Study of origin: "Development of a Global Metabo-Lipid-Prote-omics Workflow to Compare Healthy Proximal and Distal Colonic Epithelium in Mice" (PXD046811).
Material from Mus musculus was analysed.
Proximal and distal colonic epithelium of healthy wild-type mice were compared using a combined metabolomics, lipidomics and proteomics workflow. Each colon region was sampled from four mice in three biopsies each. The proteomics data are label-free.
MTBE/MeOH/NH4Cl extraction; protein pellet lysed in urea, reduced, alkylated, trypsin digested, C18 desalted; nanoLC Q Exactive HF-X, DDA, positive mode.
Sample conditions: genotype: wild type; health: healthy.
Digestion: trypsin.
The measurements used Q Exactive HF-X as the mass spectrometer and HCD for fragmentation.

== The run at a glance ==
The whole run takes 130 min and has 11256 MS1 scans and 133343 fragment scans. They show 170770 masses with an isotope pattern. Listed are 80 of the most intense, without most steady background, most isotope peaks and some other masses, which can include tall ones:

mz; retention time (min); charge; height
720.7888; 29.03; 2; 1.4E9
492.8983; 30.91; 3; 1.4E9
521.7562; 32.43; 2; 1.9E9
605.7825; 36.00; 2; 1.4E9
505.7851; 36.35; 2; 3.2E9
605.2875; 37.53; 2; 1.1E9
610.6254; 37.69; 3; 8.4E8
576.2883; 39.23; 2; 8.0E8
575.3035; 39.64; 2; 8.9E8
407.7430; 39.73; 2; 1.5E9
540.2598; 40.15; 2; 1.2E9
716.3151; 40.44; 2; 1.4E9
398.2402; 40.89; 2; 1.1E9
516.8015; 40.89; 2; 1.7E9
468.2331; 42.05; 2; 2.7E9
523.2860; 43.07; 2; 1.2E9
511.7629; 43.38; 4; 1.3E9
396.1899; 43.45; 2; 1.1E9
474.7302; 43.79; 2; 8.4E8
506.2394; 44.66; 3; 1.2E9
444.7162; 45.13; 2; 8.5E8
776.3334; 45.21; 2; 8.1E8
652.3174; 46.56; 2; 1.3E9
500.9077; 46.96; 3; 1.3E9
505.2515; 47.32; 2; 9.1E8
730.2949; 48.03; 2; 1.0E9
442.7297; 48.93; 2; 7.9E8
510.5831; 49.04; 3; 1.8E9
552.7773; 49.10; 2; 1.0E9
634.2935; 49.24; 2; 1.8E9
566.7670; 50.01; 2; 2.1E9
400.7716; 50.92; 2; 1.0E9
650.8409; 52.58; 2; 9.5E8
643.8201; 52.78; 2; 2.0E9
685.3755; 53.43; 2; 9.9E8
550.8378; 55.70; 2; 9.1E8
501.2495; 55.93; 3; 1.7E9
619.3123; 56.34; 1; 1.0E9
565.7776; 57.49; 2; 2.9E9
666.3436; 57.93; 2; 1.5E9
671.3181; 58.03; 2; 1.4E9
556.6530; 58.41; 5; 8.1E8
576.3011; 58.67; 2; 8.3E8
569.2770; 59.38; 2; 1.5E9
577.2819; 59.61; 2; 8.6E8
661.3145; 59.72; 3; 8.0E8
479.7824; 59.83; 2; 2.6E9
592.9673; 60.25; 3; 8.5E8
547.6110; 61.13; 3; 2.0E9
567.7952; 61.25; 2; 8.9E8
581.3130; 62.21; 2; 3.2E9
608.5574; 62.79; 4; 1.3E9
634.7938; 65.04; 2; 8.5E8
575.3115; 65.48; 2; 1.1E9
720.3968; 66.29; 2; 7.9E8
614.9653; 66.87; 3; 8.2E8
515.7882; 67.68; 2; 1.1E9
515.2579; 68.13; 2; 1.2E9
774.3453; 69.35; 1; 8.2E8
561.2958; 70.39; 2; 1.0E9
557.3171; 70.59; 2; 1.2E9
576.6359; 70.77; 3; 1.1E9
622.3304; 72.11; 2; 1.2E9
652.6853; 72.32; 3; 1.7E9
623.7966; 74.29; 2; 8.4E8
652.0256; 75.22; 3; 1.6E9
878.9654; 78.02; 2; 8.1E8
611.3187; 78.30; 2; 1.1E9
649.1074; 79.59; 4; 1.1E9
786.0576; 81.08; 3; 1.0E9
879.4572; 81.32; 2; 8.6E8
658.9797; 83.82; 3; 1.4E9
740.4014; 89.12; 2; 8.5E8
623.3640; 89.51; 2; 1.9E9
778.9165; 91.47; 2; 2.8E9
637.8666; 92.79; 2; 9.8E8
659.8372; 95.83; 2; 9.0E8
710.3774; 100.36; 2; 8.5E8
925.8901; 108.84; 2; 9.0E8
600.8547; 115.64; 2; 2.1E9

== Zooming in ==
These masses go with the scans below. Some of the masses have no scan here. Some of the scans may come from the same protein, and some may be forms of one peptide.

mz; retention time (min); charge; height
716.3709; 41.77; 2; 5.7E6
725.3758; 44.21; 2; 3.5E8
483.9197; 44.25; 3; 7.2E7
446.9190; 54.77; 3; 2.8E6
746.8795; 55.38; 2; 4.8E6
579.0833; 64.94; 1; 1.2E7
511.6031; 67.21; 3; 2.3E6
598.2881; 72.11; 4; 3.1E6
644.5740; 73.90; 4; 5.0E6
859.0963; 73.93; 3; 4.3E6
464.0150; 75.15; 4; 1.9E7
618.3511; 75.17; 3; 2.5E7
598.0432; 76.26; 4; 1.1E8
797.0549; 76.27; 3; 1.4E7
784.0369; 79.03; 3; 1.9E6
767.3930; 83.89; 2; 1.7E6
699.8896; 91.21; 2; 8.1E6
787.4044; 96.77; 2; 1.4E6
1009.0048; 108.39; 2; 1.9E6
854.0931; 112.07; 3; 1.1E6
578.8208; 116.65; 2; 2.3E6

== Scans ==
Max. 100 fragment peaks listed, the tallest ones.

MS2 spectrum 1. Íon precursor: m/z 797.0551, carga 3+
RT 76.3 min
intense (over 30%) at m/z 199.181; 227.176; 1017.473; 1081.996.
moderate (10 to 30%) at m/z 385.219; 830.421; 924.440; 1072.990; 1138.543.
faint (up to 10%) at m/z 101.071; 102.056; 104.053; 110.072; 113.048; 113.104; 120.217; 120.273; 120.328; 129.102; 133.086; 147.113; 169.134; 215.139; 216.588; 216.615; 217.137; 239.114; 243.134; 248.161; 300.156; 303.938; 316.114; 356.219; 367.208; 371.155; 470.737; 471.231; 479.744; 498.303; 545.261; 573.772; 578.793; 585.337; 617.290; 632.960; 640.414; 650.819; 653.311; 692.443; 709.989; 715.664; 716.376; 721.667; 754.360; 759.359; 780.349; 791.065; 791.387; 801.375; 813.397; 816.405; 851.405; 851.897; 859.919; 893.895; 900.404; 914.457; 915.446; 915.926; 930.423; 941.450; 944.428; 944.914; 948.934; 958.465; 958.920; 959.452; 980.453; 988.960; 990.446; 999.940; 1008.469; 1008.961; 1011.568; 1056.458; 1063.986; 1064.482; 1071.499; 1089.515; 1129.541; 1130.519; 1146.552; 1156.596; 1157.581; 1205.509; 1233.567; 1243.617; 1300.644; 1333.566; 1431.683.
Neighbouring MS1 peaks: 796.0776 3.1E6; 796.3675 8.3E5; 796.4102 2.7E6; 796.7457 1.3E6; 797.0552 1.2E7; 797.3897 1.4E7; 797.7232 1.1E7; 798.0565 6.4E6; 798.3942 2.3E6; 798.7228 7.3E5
Fragment annotation: 147.113 -> y1 | 248.161 -> y2 | 385.219 -> y3 | 498.303 -> y4 | 585.337 -> y5 | 716.376 -> y6 | 830.421 -> y7 | 958.465 -> y8 | 479.744 -> y8²⁺ | 1089.515 -> y9 | 545.261 -> y9²⁺ | 1146.552 -> y10 | 573.772 -> y10²⁺ | 1233.567 -> y11 | 617.290 -> y11²⁺ | 816.405 -> y14²⁺ | 859.919 -> y15²⁺ | 924.440 -> y16²⁺ | 988.960 -> y17²⁺ | 1017.473 -> y18²⁺ | 1081.996 -> y19²⁺ | 721.667 -> y19³⁺ | 1138.543 -> y20²⁺ | 759.359 -> y20³⁺ | 227.176 -> b2 | 356.219 -> b3 | 914.457 -> b8 | 1156.596 -> b10 | 578.793 -> b10²⁺ | 1243.617 -> b11 | 1300.644 -> b12 | 650.819 -> b12²⁺ | 1431.683 -> b13 | 1071.499 -> b19²⁺ | 129.102 -> y1-H2O | 367.208 -> y3-H2O | 813.397 -> y7-NH3 | 941.450 -> y8-NH3 | 470.737 -> y8-H2O²⁺ | 471.231 -> y8-NH3²⁺ | 851.405 -> y15-NH3²⁺ | 915.446 -> y16-H2O²⁺ | 915.926 -> y16-NH3²⁺ | 980.453 -> y17-NH3²⁺ | 1008.469 -> y18-H2O²⁺ | 1008.961 -> y18-NH3²⁺ | 1072.990 -> y19-H2O²⁺ | 1129.541 -> y20-H2O²⁺ | 653.311 -> b6-H2O | 199.181 -> a2 | 791.387 -> precursor-NH3³⁺ | 215.139 -> internal-LE-CO | 239.114 -> internal-HT | 243.134 -> internal-LE | 300.156 -> internal-LEG | 316.114 -> internal-EGE | 101.071 -> imm Q | 102.056 -> imm E | 104.053 -> imm M | 110.072 -> imm H
Putative IDs:
- LLEGEESRLESGMQNMSIHTK (99%)
Protein: Keratin, type II cytoskeletal 8 (Krt8, P11679) (or a close relative)

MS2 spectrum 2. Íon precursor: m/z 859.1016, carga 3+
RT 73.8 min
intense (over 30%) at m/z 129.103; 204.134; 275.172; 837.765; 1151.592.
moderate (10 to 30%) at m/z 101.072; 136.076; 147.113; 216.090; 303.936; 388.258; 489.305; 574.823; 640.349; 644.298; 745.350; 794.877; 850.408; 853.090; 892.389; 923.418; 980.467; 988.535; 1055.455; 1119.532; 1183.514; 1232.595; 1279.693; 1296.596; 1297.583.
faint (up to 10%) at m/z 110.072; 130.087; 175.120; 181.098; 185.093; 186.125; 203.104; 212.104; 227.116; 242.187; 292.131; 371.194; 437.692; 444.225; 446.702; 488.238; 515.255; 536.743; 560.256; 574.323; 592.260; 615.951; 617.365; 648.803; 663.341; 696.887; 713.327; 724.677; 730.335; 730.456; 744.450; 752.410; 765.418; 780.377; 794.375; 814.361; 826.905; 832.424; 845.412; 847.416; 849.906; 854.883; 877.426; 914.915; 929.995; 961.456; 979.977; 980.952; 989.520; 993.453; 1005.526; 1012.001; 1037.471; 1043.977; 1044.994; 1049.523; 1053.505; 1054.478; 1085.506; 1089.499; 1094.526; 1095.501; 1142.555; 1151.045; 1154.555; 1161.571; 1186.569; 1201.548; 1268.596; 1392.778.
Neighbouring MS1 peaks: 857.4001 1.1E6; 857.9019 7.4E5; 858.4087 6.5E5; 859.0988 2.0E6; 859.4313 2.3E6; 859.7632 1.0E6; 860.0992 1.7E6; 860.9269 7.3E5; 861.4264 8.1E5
Fragment annotation: 147.113 -> y1 | 204.134 -> y2 | 275.172 -> y3 | 388.258 -> y4 | 489.305 -> y5 | 617.365 -> y6 | 730.456 -> y7 | 988.535 -> y9 | 1151.592 -> y10 | 1279.693 -> y11 | 640.349 -> y11²⁺ | 1392.778 -> y12 | 696.887 -> y12²⁺ | 444.225 -> b4 | 515.255 -> b5 | 644.298 -> b6 | 745.350 -> b7 | 892.389 -> b8 | 446.702 -> b8²⁺ | 1055.455 -> b9 | 1183.514 -> b10 | 592.260 -> b10²⁺ | 1296.596 -> b11 | 648.803 -> b11²⁺ | 794.375 -> b13²⁺ | 923.418 -> b15²⁺ | 979.977 -> b16²⁺ | 1043.977 -> b17²⁺ | 1094.526 -> b18²⁺ | 1151.045 -> b19²⁺ | 1186.569 -> b20²⁺ | 129.103 -> y1-H2O | 130.087 -> y1-NH3 | 186.125 -> y2-H2O | 752.410 -> y13-NH3²⁺ | 227.116 -> b2-NH3 | 437.692 -> b8-H2O²⁺ | 1232.595 -> b11-CH4SO | 849.906 -> b14-H2O²⁺ | 914.915 -> b15-NH3²⁺ | 1085.506 -> b18-H2O²⁺ | 1142.555 -> b19-NH3²⁺ | 1268.596 -> a11 | 837.765 -> precursor-CH4SO³⁺ | 853.090 -> precursor-H2O³⁺ | 242.187 -> internal-IK | 292.131 -> internal-YQ | 371.194 -> internal-ELQ | 101.072 -> imm Q | 136.076 -> imm Y
Putative IDs:
- SRAEAETM(ox)YQIKYEELQTLAGK (90%)
Protein: Keratin, type II cytoskeletal 8 (Krt8, P11679) (or a close relative)

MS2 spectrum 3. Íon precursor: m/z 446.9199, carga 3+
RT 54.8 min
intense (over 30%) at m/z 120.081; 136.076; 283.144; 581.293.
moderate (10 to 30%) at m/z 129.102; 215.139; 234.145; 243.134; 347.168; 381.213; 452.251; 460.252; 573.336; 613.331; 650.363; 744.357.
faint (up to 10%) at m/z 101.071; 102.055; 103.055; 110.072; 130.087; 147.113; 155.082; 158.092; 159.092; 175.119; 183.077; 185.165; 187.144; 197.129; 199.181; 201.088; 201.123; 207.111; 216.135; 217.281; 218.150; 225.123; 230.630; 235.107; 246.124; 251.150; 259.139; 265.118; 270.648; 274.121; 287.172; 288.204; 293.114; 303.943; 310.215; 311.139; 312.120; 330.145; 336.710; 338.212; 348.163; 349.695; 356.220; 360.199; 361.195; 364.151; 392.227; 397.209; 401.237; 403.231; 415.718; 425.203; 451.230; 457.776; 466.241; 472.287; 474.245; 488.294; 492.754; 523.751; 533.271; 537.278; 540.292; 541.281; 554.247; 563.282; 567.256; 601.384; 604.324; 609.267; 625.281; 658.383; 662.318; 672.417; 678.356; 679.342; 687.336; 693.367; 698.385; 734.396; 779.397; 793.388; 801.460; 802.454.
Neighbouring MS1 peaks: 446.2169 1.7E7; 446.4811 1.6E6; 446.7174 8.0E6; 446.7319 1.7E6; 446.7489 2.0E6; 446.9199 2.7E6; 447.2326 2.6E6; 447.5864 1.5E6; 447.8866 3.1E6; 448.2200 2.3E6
Fragment annotation: 175.119 -> y1 | 360.199 -> y3 | 488.294 -> y4 | 601.384 -> y5 | 672.417 -> y6 | 336.710 -> y6²⁺ | 801.460 -> y7 | 401.237 -> y7²⁺ | 457.776 -> y8²⁺ | 613.331 -> y11²⁺ | 225.123 -> b2 | 425.203 -> b4 | 158.092 -> y1-NH3 | 392.227 -> y7-H2O²⁺ | 604.324 -> y11-H2O²⁺ | 207.111 -> b2-H2O | 197.129 -> a2 | 397.209 -> a4 | 101.071 -> imm Q | 102.055 -> imm E
Putative IDs:
- LQ(-nh3)AEIEALKGQR (40%)
Protein: Keratin, type II cytoskeletal 8 (Krt8, P11679) (or a close relative), if the peptide is right

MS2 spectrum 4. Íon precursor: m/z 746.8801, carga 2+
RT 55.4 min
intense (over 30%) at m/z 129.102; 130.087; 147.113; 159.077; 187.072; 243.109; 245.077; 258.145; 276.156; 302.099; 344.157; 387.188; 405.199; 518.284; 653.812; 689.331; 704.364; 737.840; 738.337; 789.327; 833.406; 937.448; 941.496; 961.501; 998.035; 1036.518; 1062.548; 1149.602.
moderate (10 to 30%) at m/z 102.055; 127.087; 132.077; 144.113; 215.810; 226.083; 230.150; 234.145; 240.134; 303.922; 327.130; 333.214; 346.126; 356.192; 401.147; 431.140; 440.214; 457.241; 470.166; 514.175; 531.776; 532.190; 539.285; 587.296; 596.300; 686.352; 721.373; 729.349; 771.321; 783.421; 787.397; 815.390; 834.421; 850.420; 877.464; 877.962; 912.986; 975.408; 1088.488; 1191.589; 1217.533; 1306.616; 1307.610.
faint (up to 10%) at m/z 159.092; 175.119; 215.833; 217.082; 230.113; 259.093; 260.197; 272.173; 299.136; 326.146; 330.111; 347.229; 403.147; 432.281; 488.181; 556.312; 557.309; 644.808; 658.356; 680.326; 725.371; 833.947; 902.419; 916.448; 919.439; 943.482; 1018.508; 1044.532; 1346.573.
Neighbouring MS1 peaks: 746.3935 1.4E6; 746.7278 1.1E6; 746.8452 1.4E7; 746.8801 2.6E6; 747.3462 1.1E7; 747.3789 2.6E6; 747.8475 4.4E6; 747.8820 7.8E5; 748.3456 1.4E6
Fragment annotation: 147.113 -> y1 | 234.145 -> y2 | 333.214 -> y3 | 432.281 -> y4 | 721.373 -> y7 | 850.420 -> y8 | 937.448 -> y9 | 1036.518 -> y10 | 1149.602 -> y11 | 344.157 -> b3 | 457.241 -> b4 | 556.312 -> b5 | 129.102 -> y1-H2O | 130.087 -> y1-NH3 | 919.439 -> y9-H2O | 1018.508 -> y10-H2O | 326.146 -> b3-H2O | 327.130 -> b3-NH3 | 440.214 -> b4-NH3 | 539.285 -> b5-NH3 | 102.055 -> imm E
Putative IDs:
- DGK(carb)LVSESSDVVSK (55%)
- (carb)-DGKLVSESSDVVSK (35%)
The peaks do not settle the modification site.
Protein: Keratin, type II cytoskeletal 8 (Krt8, P11679) (or a close relative)

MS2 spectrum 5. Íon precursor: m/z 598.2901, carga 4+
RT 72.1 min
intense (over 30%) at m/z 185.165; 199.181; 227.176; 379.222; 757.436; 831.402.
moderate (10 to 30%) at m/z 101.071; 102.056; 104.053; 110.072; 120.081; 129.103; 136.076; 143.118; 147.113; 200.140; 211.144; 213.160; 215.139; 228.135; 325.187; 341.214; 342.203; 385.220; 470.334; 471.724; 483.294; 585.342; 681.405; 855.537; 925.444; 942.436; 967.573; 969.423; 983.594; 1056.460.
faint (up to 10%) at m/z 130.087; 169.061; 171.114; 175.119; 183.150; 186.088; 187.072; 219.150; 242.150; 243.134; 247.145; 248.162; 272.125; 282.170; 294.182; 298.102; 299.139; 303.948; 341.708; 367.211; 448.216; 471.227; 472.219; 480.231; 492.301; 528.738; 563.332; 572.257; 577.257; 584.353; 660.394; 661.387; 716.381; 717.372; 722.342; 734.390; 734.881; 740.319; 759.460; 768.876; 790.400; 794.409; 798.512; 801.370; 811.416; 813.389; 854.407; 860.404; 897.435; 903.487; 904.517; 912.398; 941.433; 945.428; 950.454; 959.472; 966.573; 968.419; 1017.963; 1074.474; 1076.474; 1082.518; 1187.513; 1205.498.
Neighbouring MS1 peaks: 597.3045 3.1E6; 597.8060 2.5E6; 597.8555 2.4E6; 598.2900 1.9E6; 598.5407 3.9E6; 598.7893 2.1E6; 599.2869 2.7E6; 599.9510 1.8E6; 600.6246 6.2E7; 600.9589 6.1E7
Relative to scan 1, the neutral mass is about 0.99 Da heavier. Recurring here: that scan's b2, y1, y2, y3, y5 and y6. Moved by the same mass, divided by the ion's charge: scan 1's y7 to 831.402, y8 to 959.472, y8²⁺ to 480.231, y15²⁺ to 860.404, y18²⁺ to 1017.963.
Fragment annotation: 147.113 -> y1 | 248.162 -> y2 | 385.220 -> y3 | 585.342 -> y5 | 716.381 -> y6 | 831.402 -> y7 | 959.472 -> y8 | 480.231 -> y8²⁺ | 860.404 -> y15²⁺ | 1017.963 -> y18²⁺ | 227.176 -> b2 | 129.103 -> y1-H2O | 130.087 -> y1-NH3 | 367.211 -> y3-H2O | 813.389 -> y7-H2O | 941.433 -> y8-H2O | 942.436 -> y8-NH3 | 471.227 -> y8-H2O²⁺ | 471.724 -> y8-NH3²⁺ | 897.435 -> b8-NH3 | 199.181 -> a2 | 101.071 -> imm Q | 102.056 -> imm E | 104.053 -> imm M | 110.072 -> imm H
Putative IDs:
- LLEGEESRLESGMQN(deam)MSIHTK (98%)
Protein: Keratin, type II cytoskeletal 8 (Krt8, P11679) (or a close relative)

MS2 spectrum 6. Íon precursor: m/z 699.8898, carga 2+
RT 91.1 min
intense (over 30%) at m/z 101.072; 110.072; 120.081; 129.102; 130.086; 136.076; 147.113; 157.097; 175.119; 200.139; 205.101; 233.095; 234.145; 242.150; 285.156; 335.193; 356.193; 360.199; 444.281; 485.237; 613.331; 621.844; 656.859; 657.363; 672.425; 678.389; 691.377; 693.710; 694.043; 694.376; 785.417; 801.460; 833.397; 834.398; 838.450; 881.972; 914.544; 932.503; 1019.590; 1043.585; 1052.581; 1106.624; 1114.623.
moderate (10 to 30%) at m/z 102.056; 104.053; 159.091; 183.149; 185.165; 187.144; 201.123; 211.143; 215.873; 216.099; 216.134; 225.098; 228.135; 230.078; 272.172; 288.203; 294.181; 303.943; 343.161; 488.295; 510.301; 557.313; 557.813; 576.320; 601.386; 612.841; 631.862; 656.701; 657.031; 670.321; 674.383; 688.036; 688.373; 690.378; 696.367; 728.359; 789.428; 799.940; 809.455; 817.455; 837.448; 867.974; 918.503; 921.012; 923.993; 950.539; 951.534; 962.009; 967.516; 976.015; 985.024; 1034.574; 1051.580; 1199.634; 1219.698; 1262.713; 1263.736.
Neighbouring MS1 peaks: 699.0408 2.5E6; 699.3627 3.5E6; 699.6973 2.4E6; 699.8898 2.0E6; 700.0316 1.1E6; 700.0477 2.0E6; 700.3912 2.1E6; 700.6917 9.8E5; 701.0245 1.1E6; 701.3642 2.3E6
Fragment annotation: 175.119 -> y1 | 360.199 -> y3 | 488.295 -> y4 | 801.460 -> y7 | 914.544 -> y8 | 1043.585 -> y9 | 1114.623 -> y10 | 557.813 -> y10²⁺ | 621.844 -> y11²⁺ | 157.097 -> b1 | 285.156 -> b2 | 356.193 -> b3 | 485.237 -> b4 | 613.331 -> y11-NH3²⁺ | 129.102 -> a1 | 691.377 -> precursor-NH3²⁺ | 101.072 -> imm Q | 102.056 -> imm E
Putative IDs:
- (carb)-LQAEIEALKGQR (90%)
Protein: Keratin, type II cytoskeletal 8 (Krt8, P11679) (or a close relative)

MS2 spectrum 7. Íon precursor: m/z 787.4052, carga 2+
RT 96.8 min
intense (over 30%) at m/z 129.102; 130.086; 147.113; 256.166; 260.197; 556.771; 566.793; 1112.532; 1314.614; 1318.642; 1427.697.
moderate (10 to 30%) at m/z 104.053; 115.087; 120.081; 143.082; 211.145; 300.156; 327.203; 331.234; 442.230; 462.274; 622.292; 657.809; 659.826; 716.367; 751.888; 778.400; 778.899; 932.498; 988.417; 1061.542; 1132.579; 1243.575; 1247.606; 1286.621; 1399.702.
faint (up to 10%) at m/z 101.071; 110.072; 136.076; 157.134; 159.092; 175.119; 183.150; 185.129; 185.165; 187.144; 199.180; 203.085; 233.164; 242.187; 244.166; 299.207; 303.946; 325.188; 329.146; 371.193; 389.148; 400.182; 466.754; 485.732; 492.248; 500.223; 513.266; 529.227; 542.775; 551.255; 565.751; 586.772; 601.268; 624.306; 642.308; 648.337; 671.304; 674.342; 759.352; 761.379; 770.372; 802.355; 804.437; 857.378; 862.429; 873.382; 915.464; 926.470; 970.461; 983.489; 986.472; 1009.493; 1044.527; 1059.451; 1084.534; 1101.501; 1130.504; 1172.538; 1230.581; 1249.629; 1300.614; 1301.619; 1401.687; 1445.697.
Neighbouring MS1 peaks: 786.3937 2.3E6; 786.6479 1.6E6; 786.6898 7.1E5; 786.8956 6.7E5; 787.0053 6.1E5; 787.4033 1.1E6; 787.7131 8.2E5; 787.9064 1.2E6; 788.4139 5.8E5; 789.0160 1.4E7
Fragment annotation: 147.113 -> y1 | 260.197 -> y2 | 331.234 -> y3 | 462.274 -> y4 | 648.337 -> y6 | 804.437 -> y7 | 932.498 -> y8 | 466.754 -> y8²⁺ | 1061.542 -> y9 | 1132.579 -> y10 | 566.793 -> y10²⁺ | 1247.606 -> y11 | 624.306 -> y11²⁺ | 1318.642 -> y12 | 659.826 -> y12²⁺ | 716.367 -> y13²⁺ | 751.888 -> y14²⁺ | 143.082 -> b2 | 256.166 -> b3 | 327.203 -> b4 | 442.230 -> b5 | 513.266 -> b6 | 642.308 -> b7 | 770.372 -> b8 | 926.470 -> b9 | 983.489 -> b10 | 492.248 -> b10²⁺ | 1112.532 -> b11 | 556.771 -> b11²⁺ | 1243.575 -> b12 | 622.292 -> b12²⁺ | 1314.614 -> b13 | 657.809 -> b13²⁺ | 1427.697 -> b14 | 129.102 -> y1-H2O | 130.086 -> y1-NH3 | 242.187 -> y2-H2O | 915.464 -> y8-NH3 | 1230.581 -> y11-NH3 | 1301.619 -> y12-NH3 | 115.087 -> a2 | 299.207 -> a4 | 1084.534 -> a11 | 1286.621 -> a13 | 1399.702 -> a14 | 778.400 -> precursor-H2O²⁺ | 157.134 -> internal-AI-CO | 185.129 -> internal-AI | 203.085 -> internal-MA | 300.156 -> internal-IAD | 329.146 -> internal-AEQ | 371.193 -> internal-AIAD | 389.148 -> internal-GEMA | 101.071 -> imm Q | 104.053 -> imm M | 778.899 -> precursor-H2O²⁺ M+1
Putative IDs:
- AAIADAEQRGEMAIK (80%)
- AAIADAEQRGEMALK (20%)
The sequence fits with Ile and with Leu.
Protein: Keratin, type II cytoskeletal 8 (Krt8, P11679) (or a close relative)

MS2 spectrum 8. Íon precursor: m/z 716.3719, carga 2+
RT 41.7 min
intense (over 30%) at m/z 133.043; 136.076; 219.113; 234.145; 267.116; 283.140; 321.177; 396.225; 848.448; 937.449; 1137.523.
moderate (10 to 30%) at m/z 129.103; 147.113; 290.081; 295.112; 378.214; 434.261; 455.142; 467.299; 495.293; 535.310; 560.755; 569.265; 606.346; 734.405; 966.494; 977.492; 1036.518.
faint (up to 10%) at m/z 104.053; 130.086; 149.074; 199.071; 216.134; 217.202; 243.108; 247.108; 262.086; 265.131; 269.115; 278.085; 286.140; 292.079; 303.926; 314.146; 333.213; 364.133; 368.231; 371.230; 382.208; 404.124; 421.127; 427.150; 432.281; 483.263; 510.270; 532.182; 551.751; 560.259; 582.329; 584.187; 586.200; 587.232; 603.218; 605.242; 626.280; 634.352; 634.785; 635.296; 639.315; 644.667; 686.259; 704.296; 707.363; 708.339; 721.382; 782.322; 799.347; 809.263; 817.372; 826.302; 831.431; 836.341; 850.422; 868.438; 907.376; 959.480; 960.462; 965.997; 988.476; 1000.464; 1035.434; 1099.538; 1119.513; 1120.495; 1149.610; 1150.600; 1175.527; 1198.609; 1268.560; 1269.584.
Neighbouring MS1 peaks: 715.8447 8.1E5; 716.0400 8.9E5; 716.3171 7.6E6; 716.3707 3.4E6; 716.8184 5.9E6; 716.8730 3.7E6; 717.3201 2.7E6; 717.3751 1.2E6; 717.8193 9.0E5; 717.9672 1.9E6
Fragment annotation: 147.113 -> y1 | 234.145 -> y2 | 333.213 -> y3 | 432.281 -> y4 | 634.352 -> y6 | 721.382 -> y7 | 850.422 -> y8 | 937.449 -> y9 | 1036.518 -> y10 | 1149.610 -> y11 | 283.140 -> b3 | 396.225 -> b4 | 495.293 -> b5 | 582.329 -> b6 | 1000.464 -> b10 | 1099.538 -> b11 | 1198.609 -> b12 | 129.103 -> y1-H2O | 130.086 -> y1-NH3 | 216.134 -> y2-H2O | 265.131 -> b3-H2O | 378.214 -> b4-H2O | 368.231 -> a4 | 467.299 -> a5 | 707.363 -> precursor-H2O²⁺
Putative IDs:
- D(-h2o)GKLVSESSDVVSK (85%)
Protein: Keratin, type II cytoskeletal 8 (Krt8, P11679) (or a close relative)

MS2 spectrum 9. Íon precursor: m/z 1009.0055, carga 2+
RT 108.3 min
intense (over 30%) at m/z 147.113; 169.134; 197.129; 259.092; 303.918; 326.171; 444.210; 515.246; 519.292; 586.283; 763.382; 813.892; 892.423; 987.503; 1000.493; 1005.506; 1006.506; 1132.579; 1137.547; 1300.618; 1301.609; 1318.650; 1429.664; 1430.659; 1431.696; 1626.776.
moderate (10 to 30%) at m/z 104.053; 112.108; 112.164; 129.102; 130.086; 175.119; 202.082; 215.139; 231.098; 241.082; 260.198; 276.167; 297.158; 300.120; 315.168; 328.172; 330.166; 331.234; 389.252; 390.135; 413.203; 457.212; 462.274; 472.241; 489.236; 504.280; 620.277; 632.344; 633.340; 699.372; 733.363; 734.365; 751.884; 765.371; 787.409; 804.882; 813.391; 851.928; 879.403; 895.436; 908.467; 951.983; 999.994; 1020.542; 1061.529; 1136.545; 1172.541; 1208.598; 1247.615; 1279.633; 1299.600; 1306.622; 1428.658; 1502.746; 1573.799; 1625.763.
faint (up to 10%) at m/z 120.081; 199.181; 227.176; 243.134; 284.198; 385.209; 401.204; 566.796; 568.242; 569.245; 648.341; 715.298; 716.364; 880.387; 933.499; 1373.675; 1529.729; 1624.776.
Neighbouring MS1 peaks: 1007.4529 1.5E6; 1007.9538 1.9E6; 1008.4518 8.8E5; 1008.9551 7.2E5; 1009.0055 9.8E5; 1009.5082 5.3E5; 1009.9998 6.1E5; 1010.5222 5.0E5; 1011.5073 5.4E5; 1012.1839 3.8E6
Fragment annotation: 147.113 -> y1 | 260.198 -> y2 | 331.234 -> y3 | 462.274 -> y4 | 648.341 -> y6 | 1061.529 -> y9 | 1132.579 -> y10 | 566.796 -> y10²⁺ | 1247.615 -> y11 | 1318.650 -> y12 | 716.364 -> y13²⁺ | 1502.746 -> y14 | 751.884 -> y14²⁺ | 1573.799 -> y15 | 787.409 -> y15²⁺ | 851.928 -> y16²⁺ | 908.467 -> y17²⁺ | 951.983 -> y18²⁺ | 202.082 -> b2 | 315.168 -> b3 | 444.210 -> b4 | 515.246 -> b5 | 586.283 -> b6 | 699.372 -> b7 | 879.403 -> b17²⁺ | 129.102 -> y1-H2O | 130.086 -> y1-NH3 | 1300.618 -> y12-H2O | 1301.609 -> y12-NH3 | 297.158 -> b3-H2O | 999.994 -> precursor-H2O²⁺ | 1000.493 -> precursor-NH3²⁺ | 330.166 -> internal-SLE | 385.209 -> internal-LEAA | 401.204 -> internal-SLEA | 104.053 -> imm M
Putative IDs:
- (carb)-ASLEAAIADAEQRGEMAIK (90%)
Protein: Keratin, type II cytoskeletal 8 (Krt8, P11679) (or a close relative)

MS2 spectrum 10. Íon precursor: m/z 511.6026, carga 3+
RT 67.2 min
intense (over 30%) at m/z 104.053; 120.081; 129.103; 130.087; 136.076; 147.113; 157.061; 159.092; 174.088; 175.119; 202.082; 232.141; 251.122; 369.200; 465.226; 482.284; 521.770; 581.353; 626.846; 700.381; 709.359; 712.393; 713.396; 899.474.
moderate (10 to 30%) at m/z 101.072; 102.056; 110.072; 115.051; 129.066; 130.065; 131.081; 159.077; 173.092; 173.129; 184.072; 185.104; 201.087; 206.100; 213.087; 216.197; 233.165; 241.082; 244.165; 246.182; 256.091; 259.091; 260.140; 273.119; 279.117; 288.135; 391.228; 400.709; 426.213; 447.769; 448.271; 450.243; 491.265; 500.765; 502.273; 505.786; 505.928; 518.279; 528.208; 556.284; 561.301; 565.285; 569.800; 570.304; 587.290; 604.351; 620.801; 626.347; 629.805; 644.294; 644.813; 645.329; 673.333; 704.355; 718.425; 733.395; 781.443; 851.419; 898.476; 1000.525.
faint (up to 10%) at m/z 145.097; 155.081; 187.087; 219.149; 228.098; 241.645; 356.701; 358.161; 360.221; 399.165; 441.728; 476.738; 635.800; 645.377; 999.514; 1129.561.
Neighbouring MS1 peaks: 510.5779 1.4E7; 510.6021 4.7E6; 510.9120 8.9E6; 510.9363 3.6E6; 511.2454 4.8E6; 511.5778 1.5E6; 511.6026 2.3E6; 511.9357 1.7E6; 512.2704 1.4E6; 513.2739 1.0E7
Fragment annotation: 147.113 -> y1 | 246.182 -> y2 | 360.221 -> y3 | 491.265 -> y4 | 604.351 -> y5 | 733.395 -> y6 | 400.709 -> b6²⁺ | 465.226 -> b7²⁺ | 521.770 -> b8²⁺ | 587.290 -> b9²⁺ | 129.103 -> y1-H2O | 130.087 -> y1-NH3 | 635.800 -> b10-NH3²⁺ | 101.072 -> a1 | 505.928 -> precursor-NH3³⁺ | 102.056 -> imm E | 104.053 -> imm M | 136.076 -> imm Y
Putative IDs:
- QLRE(-h2o)YQELMNVK (50%)
- QLREYQE(-h2o)LMNVK (5%)
The peaks do not settle the modification site.
Protein: Keratin, type II cytoskeletal 8 (Krt8, P11679) (or a close relative), if the peptide is right

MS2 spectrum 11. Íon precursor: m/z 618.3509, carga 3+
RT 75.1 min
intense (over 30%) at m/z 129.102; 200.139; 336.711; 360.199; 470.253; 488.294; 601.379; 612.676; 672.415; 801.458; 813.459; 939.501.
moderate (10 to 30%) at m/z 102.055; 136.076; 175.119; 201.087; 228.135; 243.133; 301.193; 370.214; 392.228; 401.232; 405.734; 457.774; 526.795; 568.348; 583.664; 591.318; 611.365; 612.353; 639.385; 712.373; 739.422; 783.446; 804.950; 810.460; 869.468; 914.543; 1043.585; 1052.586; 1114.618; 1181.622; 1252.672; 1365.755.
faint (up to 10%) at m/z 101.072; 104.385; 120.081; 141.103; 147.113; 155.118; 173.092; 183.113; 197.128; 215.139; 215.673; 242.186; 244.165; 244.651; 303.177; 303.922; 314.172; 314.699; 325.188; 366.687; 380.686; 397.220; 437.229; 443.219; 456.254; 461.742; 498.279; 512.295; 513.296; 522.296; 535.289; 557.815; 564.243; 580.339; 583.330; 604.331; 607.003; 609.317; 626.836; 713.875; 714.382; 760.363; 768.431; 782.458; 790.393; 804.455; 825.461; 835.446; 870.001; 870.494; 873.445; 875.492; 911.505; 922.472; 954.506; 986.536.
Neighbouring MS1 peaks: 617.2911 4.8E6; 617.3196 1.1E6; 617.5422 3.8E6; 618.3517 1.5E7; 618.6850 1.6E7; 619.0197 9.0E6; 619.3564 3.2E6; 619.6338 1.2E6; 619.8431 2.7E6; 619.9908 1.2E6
Relative to scan 6, this peptide measures about 454.27 Da heavier. Shared peaks include scan 6's y1, y3, y4, y7, y8, y9, y10 and y10²⁺. Moved by the same mass: that scan's b1 to 611.365 (b5 here), b2 to 739.422 (b6 here), b3 to 810.460 (b7 here), b4 to 939.501 (b8 here).
Fragment annotation: 175.119 -> y1 | 303.177 -> y2 | 360.199 -> y3 | 488.294 -> y4 | 244.651 -> y4²⁺ | 601.379 -> y5 | 301.193 -> y5²⁺ | 672.415 -> y6 | 336.711 -> y6²⁺ | 801.458 -> y7 | 401.232 -> y7²⁺ | 914.543 -> y8 | 457.774 -> y8²⁺ | 1043.585 -> y9 | 522.296 -> y9²⁺ | 1114.618 -> y10 | 557.815 -> y10²⁺ | 813.459 -> y14²⁺ | 870.001 -> y15²⁺ | 580.339 -> y15³⁺ | 228.135 -> b2 | 498.279 -> b4 | 611.365 -> b5 | 739.422 -> b6 | 370.214 -> b6²⁺ | 810.460 -> b7 | 405.734 -> b7²⁺ | 939.501 -> b8 | 470.253 -> b8²⁺ | 1052.586 -> b9 | 526.795 -> b9²⁺ | 1181.622 -> b10 | 591.318 -> b10²⁺ | 1252.672 -> b11 | 626.836 -> b11²⁺ | 1365.755 -> b12 | 783.446 -> y7-H2O | 392.228 -> y7-H2O²⁺ | 513.296 -> y9-H2O²⁺ | 804.455 -> y14-H2O²⁺ | 804.950 -> y14-NH3²⁺ | 397.220 -> b7-NH3²⁺ | 922.472 -> b8-NH3 | 461.742 -> b8-NH3²⁺ | 200.139 -> a2 | 911.505 -> a8 | 612.353 -> precursor-H2O³⁺ | 612.676 -> precursor-NH3³⁺ | 173.092 -> internal-AE-CO | 201.087 -> internal-AE | 215.139 -> internal-EI-CO | 242.186 -> internal-LK | 243.133 -> internal-EI | 314.172 -> internal-AEI | 512.295 -> internal-NRLQ | 101.072 -> imm Q | 102.055 -> imm E
Putative IDs:
- NINRLQAEIEALKGQR (99%)
Protein: Keratin, type II cytoskeletal 8 (Krt8, P11679) (or a close relative)

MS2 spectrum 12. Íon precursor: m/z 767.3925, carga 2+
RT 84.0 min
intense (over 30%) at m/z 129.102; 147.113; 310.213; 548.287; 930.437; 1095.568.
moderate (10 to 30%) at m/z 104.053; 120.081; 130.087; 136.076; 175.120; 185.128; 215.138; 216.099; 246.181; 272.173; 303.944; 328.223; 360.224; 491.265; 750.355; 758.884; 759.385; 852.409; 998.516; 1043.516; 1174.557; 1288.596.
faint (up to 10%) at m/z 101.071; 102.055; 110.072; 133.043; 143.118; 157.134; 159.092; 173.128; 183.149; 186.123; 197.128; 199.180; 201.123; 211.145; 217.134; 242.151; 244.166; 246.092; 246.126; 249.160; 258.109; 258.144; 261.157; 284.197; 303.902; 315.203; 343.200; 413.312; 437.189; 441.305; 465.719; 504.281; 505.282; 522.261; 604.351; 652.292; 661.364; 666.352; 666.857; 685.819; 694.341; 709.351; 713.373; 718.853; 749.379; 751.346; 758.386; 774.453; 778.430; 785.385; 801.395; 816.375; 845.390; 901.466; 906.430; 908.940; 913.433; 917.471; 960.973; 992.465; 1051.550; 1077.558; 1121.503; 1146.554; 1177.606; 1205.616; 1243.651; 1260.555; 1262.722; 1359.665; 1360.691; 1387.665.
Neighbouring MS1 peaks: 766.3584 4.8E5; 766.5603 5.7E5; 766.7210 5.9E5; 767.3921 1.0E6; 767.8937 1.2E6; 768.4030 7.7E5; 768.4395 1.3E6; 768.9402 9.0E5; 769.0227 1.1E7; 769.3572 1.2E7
Fragment annotation: 147.113 -> y1 | 246.181 -> y2 | 360.224 -> y3 | 491.265 -> y4 | 604.351 -> y5 | 801.395 -> b6 | 930.437 -> b7 | 465.719 -> b7²⁺ | 1043.516 -> b8 | 522.261 -> b8²⁺ | 1174.557 -> b9 | 1288.596 -> b10 | 1387.665 -> b11 | 694.341 -> b11²⁺ | 129.102 -> y1-H2O | 130.087 -> y1-NH3 | 343.200 -> y3-NH3 | 685.819 -> b11-NH3²⁺ | 197.128 -> a2 | 1359.665 -> a11 | 758.386 -> precursor-H2O²⁺ | 758.884 -> precursor-NH3²⁺ | 101.071 -> imm Q | 102.055 -> imm E | 104.053 -> imm M | 136.076 -> imm Y | 759.385 -> precursor-NH3²⁺ M+1
Putative IDs:
- (pyro)-QLREYQELMNVK (99%)
Protein: Keratin, type II cytoskeletal 8 (Krt8, P11679) (or a close relative)

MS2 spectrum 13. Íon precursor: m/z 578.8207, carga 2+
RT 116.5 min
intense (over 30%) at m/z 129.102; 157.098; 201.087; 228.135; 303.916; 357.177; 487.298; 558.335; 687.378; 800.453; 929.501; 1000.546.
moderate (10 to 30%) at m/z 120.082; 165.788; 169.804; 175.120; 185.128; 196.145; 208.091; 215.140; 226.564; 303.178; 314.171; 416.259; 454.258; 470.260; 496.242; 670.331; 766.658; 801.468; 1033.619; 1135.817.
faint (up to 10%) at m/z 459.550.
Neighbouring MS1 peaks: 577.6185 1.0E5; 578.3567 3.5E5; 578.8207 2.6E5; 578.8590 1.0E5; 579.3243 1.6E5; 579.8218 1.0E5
Fragment annotation: 175.120 -> y1 | 303.178 -> y2 | 416.259 -> y3 | 487.298 -> y4 | 558.335 -> y5 | 687.378 -> y6 | 800.453 -> y7 | 929.501 -> y8 | 1000.546 -> y9 | 157.098 -> b1 | 228.135 -> b2 | 357.177 -> b3 | 470.260 -> b4 | 670.331 -> b6 | 129.102 -> a1 | 185.128 -> internal-AL | 201.087 -> internal-AE | 314.171 -> internal-AEL
Putative IDs:
- (carb)-LAELEAALQR (90%)
Protein: Keratin, type II cytoskeletal 8 (Krt8, P11679) (or a close relative)

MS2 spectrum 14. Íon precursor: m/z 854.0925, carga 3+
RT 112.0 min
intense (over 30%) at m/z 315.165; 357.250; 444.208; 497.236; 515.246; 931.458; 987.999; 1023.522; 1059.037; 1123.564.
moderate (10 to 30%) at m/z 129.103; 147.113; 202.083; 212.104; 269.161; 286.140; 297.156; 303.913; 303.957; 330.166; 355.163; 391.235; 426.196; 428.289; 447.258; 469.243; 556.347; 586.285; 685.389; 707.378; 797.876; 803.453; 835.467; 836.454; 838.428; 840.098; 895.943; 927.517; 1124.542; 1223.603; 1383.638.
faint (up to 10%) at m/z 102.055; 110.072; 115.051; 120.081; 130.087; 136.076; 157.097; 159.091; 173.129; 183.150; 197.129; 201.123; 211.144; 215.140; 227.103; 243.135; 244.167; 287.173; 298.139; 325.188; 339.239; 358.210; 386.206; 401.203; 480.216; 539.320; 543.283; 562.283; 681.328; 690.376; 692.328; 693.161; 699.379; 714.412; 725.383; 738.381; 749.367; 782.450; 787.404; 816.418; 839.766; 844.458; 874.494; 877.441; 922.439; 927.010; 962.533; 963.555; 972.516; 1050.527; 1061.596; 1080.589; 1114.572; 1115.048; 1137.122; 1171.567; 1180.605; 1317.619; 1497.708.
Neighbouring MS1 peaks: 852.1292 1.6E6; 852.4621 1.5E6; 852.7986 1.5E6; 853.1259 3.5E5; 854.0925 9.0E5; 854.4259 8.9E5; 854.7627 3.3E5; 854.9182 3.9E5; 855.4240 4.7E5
Compared with scan 9, the neutral mass is about 543.26 Da heavier. Recurring here: that scan's b2, b3, b4, b5, b6, b7 and y1. Shifted by that mass, divided by the ion's charge: scan 9's y2 to 803.453 (y7 here), y3 to 874.494 (y8 here), y10²⁺ to 838.428 (y15²⁺ here), y13²⁺ to 987.999 (y18²⁺ here), y14²⁺ to 1023.522 (y19²⁺ here).
Fragment annotation: 147.113 -> y1 | 447.258 -> y4 | 562.283 -> y5 | 690.376 -> y6 | 803.453 -> y7 | 874.494 -> y8 | 738.381 -> y13²⁺ | 838.428 -> y15²⁺ | 895.943 -> y16²⁺ | 931.458 -> y17²⁺ | 987.999 -> y18²⁺ | 1023.522 -> y19²⁺ | 1059.037 -> y20²⁺ | 1123.564 -> y21²⁺ | 1223.603 -> y23²⁺ | 115.051 -> b1 | 202.083 -> b2 | 315.165 -> b3 | 444.208 -> b4 | 515.246 -> b5 | 586.285 -> b6 | 699.379 -> b7 | 129.103 -> y1-H2O | 130.087 -> y1-NH3 | 358.210 -> y3-H2O | 922.439 -> y17-H2O²⁺ | 1050.527 -> y20-NH3²⁺ | 1114.572 -> y21-H2O²⁺ | 1115.048 -> y21-NH3²⁺ | 1171.567 -> y22-NH3²⁺ | 297.156 -> b3-H2O | 426.196 -> b4-H2O | 497.236 -> b5-H2O | 287.173 -> a3 | 173.129 -> internal-SL-CO | 201.123 -> internal-SL | 215.140 -> internal-LE-CO | 243.135 -> internal-LE | 330.166 -> internal-SLE | 401.203 -> internal-SLEA | 102.055 -> imm E
Putative IDs:
- (carb)-ASLEAAIADAEQRGEMAIKDAQTK (80%)
Protein: Keratin, type II cytoskeletal 8 (Krt8, P11679) (or a close relative), if the peptide is right

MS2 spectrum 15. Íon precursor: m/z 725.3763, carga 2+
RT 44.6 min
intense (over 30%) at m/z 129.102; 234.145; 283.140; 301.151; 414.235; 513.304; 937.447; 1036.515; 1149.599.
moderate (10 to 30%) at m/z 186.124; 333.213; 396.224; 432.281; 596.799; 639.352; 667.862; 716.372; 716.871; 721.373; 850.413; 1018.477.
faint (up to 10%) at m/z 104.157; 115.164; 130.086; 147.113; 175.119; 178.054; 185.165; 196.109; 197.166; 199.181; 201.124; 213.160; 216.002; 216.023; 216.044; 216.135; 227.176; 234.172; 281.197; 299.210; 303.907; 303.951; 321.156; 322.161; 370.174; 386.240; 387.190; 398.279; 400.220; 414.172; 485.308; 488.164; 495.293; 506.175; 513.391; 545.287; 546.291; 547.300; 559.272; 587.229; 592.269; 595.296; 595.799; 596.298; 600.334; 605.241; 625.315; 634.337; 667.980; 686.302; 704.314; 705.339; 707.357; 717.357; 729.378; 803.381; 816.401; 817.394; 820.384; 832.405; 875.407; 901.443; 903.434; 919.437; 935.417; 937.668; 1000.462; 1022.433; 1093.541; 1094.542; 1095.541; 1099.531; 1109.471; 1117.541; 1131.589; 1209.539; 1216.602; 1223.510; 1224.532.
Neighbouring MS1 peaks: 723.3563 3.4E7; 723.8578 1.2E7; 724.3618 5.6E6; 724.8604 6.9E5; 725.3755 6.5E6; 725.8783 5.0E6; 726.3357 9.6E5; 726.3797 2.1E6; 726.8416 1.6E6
Relative to scan 8, this peptide measures about 18.01 Da heavier. The peaks in common include scan 8's y3, y4, y6, y7, y8, y9, y10 and y11. Moved by the same mass: that scan's b3 to 301.151, b4 to 414.235, b5 to 513.304, b6 to 600.334, b10 to 1018.477.
Fragment annotation: 147.113 -> y1 | 234.145 -> y2 | 333.213 -> y3 | 432.281 -> y4 | 634.337 -> y6 | 721.373 -> y7 | 850.413 -> y8 | 937.447 -> y9 | 1036.515 -> y10 | 1149.599 -> y11 | 639.352 -> y12²⁺ | 667.862 -> y13²⁺ | 301.151 -> b3 | 414.235 -> b4 | 513.304 -> b5 | 600.334 -> b6 | 729.378 -> b7 | 903.434 -> b9 | 1018.477 -> b10 | 1117.541 -> b11 | 559.272 -> b11²⁺ | 1216.602 -> b12 | 129.102 -> y1-H2O | 130.086 -> y1-NH3 | 216.135 -> y2-H2O | 832.405 -> y8-H2O | 919.437 -> y9-H2O | 1131.589 -> y11-H2O | 283.140 -> b3-H2O | 396.224 -> b4-H2O | 495.293 -> b5-H2O | 1000.462 -> b10-H2O | 1099.531 -> b11-H2O | 386.240 -> a4 | 485.308 -> a5 | 716.372 -> precursor-H2O²⁺ | 185.165 -> internal-LV-CO | 186.124 -> internal-GK | 213.160 -> internal-LV | 299.210 -> internal-GKL | 398.279 -> internal-GKLV | 716.871 -> precursor-H2O²⁺ M+1
Putative IDs:
- DGKLVSESSDVVSK (99%)
Protein: Keratin, type II cytoskeletal 8 (Krt8, P11679) (or a close relative)

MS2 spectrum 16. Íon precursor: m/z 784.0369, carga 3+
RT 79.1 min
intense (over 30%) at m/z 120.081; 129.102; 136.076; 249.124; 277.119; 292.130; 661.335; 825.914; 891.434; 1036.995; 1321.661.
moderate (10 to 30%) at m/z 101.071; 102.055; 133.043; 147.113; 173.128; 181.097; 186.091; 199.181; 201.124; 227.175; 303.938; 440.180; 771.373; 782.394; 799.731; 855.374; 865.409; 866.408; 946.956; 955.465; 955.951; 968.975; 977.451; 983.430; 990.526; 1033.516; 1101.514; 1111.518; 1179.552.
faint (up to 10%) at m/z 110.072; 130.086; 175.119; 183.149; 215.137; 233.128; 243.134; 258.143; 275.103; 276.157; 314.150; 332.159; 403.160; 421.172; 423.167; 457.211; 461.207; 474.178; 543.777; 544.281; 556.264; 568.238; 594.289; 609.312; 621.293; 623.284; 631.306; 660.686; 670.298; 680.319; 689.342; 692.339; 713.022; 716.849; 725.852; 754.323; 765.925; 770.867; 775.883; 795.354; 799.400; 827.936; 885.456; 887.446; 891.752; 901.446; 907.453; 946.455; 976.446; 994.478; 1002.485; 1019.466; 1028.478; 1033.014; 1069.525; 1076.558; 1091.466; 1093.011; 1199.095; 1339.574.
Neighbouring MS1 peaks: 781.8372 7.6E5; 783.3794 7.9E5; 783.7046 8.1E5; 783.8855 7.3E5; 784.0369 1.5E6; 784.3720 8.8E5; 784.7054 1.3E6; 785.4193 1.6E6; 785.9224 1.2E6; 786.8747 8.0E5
Fragment annotation: 147.113 -> y1 | 594.289 -> y5 | 754.323 -> y6 | 855.374 -> y7 | 983.430 -> y8 | 1111.518 -> y9 | 556.264 -> y9²⁺ | 1321.661 -> y11 | 661.335 -> y11²⁺ | 725.852 -> y12²⁺ | 782.394 -> y13²⁺ | 825.914 -> y14²⁺ | 891.434 -> y15²⁺ | 955.465 -> y16²⁺ | 1036.995 -> y17²⁺ | 1101.514 -> y18²⁺ | 277.119 -> b2 | 440.180 -> b3 | 568.238 -> b4 | 129.102 -> y1-H2O | 130.086 -> y1-NH3 | 716.849 -> y12-H2O²⁺ | 946.455 -> y16-H2O²⁺ | 946.956 -> y16-NH3²⁺ | 1028.478 -> y17-NH3²⁺ | 249.124 -> a2 | 173.128 -> internal-SL-CO | 201.124 -> internal-SL | 215.137 -> internal-LE-CO | 243.134 -> internal-LE | 292.130 -> internal-YQ | 403.160 -> internal-EYQ-H2O | 421.172 -> internal-EYQ | 423.167 -> internal-YQM | 461.207 -> internal-MSLE | 101.071 -> imm Q | 102.055 -> imm E | 120.081 -> imm F | 133.043 -> imm C(cam) | 136.076 -> imm Y
Putative IDs:
- FEYQMSLEPIKQTC(cam)C(cam)SSLK with an M+1 precursor (99%)
Protein: Integrin alpha-1 (Itga1, Q3V3R4)

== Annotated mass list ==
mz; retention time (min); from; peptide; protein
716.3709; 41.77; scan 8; D(-h2o)GKLVSESSDVVSK; Krt8 (or a close relative)
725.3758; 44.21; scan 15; DGKLVSESSDVVSK; Krt8 (or a close relative)
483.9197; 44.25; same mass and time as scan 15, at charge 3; DGKLVSESSDVVSK; Krt8 (or a close relative)
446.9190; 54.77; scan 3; LQ(-nh3)AEIEALKGQR (only a guess); Krt8 (or a close relative), if the peptide is right
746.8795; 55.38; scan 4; DGK(carb)LVSESSDVVSK (site uncertain); Krt8 (or a close relative)
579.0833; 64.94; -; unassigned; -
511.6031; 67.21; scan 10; QLRE(-h2o)YQELMNVK (uncertain); Krt8 (or a close relative), if the peptide is right
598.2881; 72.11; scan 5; LLEGEESRLESGMQN(deam)MSIHTK; Krt8 (or a close relative)
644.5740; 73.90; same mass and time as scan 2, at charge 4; SRAEAETM(ox)YQIKYEELQTLAGK; Krt8 (or a close relative)
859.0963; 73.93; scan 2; SRAEAETM(ox)YQIKYEELQTLAGK; Krt8 (or a close relative)
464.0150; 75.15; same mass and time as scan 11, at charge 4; NINRLQAEIEALKGQR; Krt8 (or a close relative)
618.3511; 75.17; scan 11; NINRLQAEIEALKGQR; Krt8 (or a close relative)
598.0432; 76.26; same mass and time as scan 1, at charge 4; LLEGEESRLESGMQNMSIHTK; Krt8 (or a close relative)
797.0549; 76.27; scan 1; LLEGEESRLESGMQNMSIHTK; Krt8 (or a close relative)
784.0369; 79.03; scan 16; FEYQMSLEPIKQTC(cam)C(cam)SSLK with an M+1 precursor; Itga1
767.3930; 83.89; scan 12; (pyro)-QLREYQELMNVK; Krt8 (or a close relative)
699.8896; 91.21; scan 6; (carb)-LQAEIEALKGQR; Krt8 (or a close relative)
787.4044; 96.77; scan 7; AAIADAEQRGEMAIK (I or L uncertain); Krt8 (or a close relative)
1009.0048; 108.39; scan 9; (carb)-ASLEAAIADAEQRGEMAIK; Krt8 (or a close relative)
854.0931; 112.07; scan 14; (carb)-ASLEAAIADAEQRGEMAIKDAQTK (uncertain); Krt8 (or a close relative), if the peptide is right
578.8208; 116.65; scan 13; (carb)-LAELEAALQR; Krt8 (or a close relative)

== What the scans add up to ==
- Scans 1, 2, 4, 5, 6, 7, 8, 9, 11, 12, 13 and 15: 9 peptides of Keratin, type II cytoskeletal 8 (Krt8, P11679). These scans cover residues 280-301, 319-353, 359-368, 376-387, 400-420 and 477-490 of its 490 residues. 2 of the peptides could also come from a close relative. Scans 3, 10 and 14 may belong here too.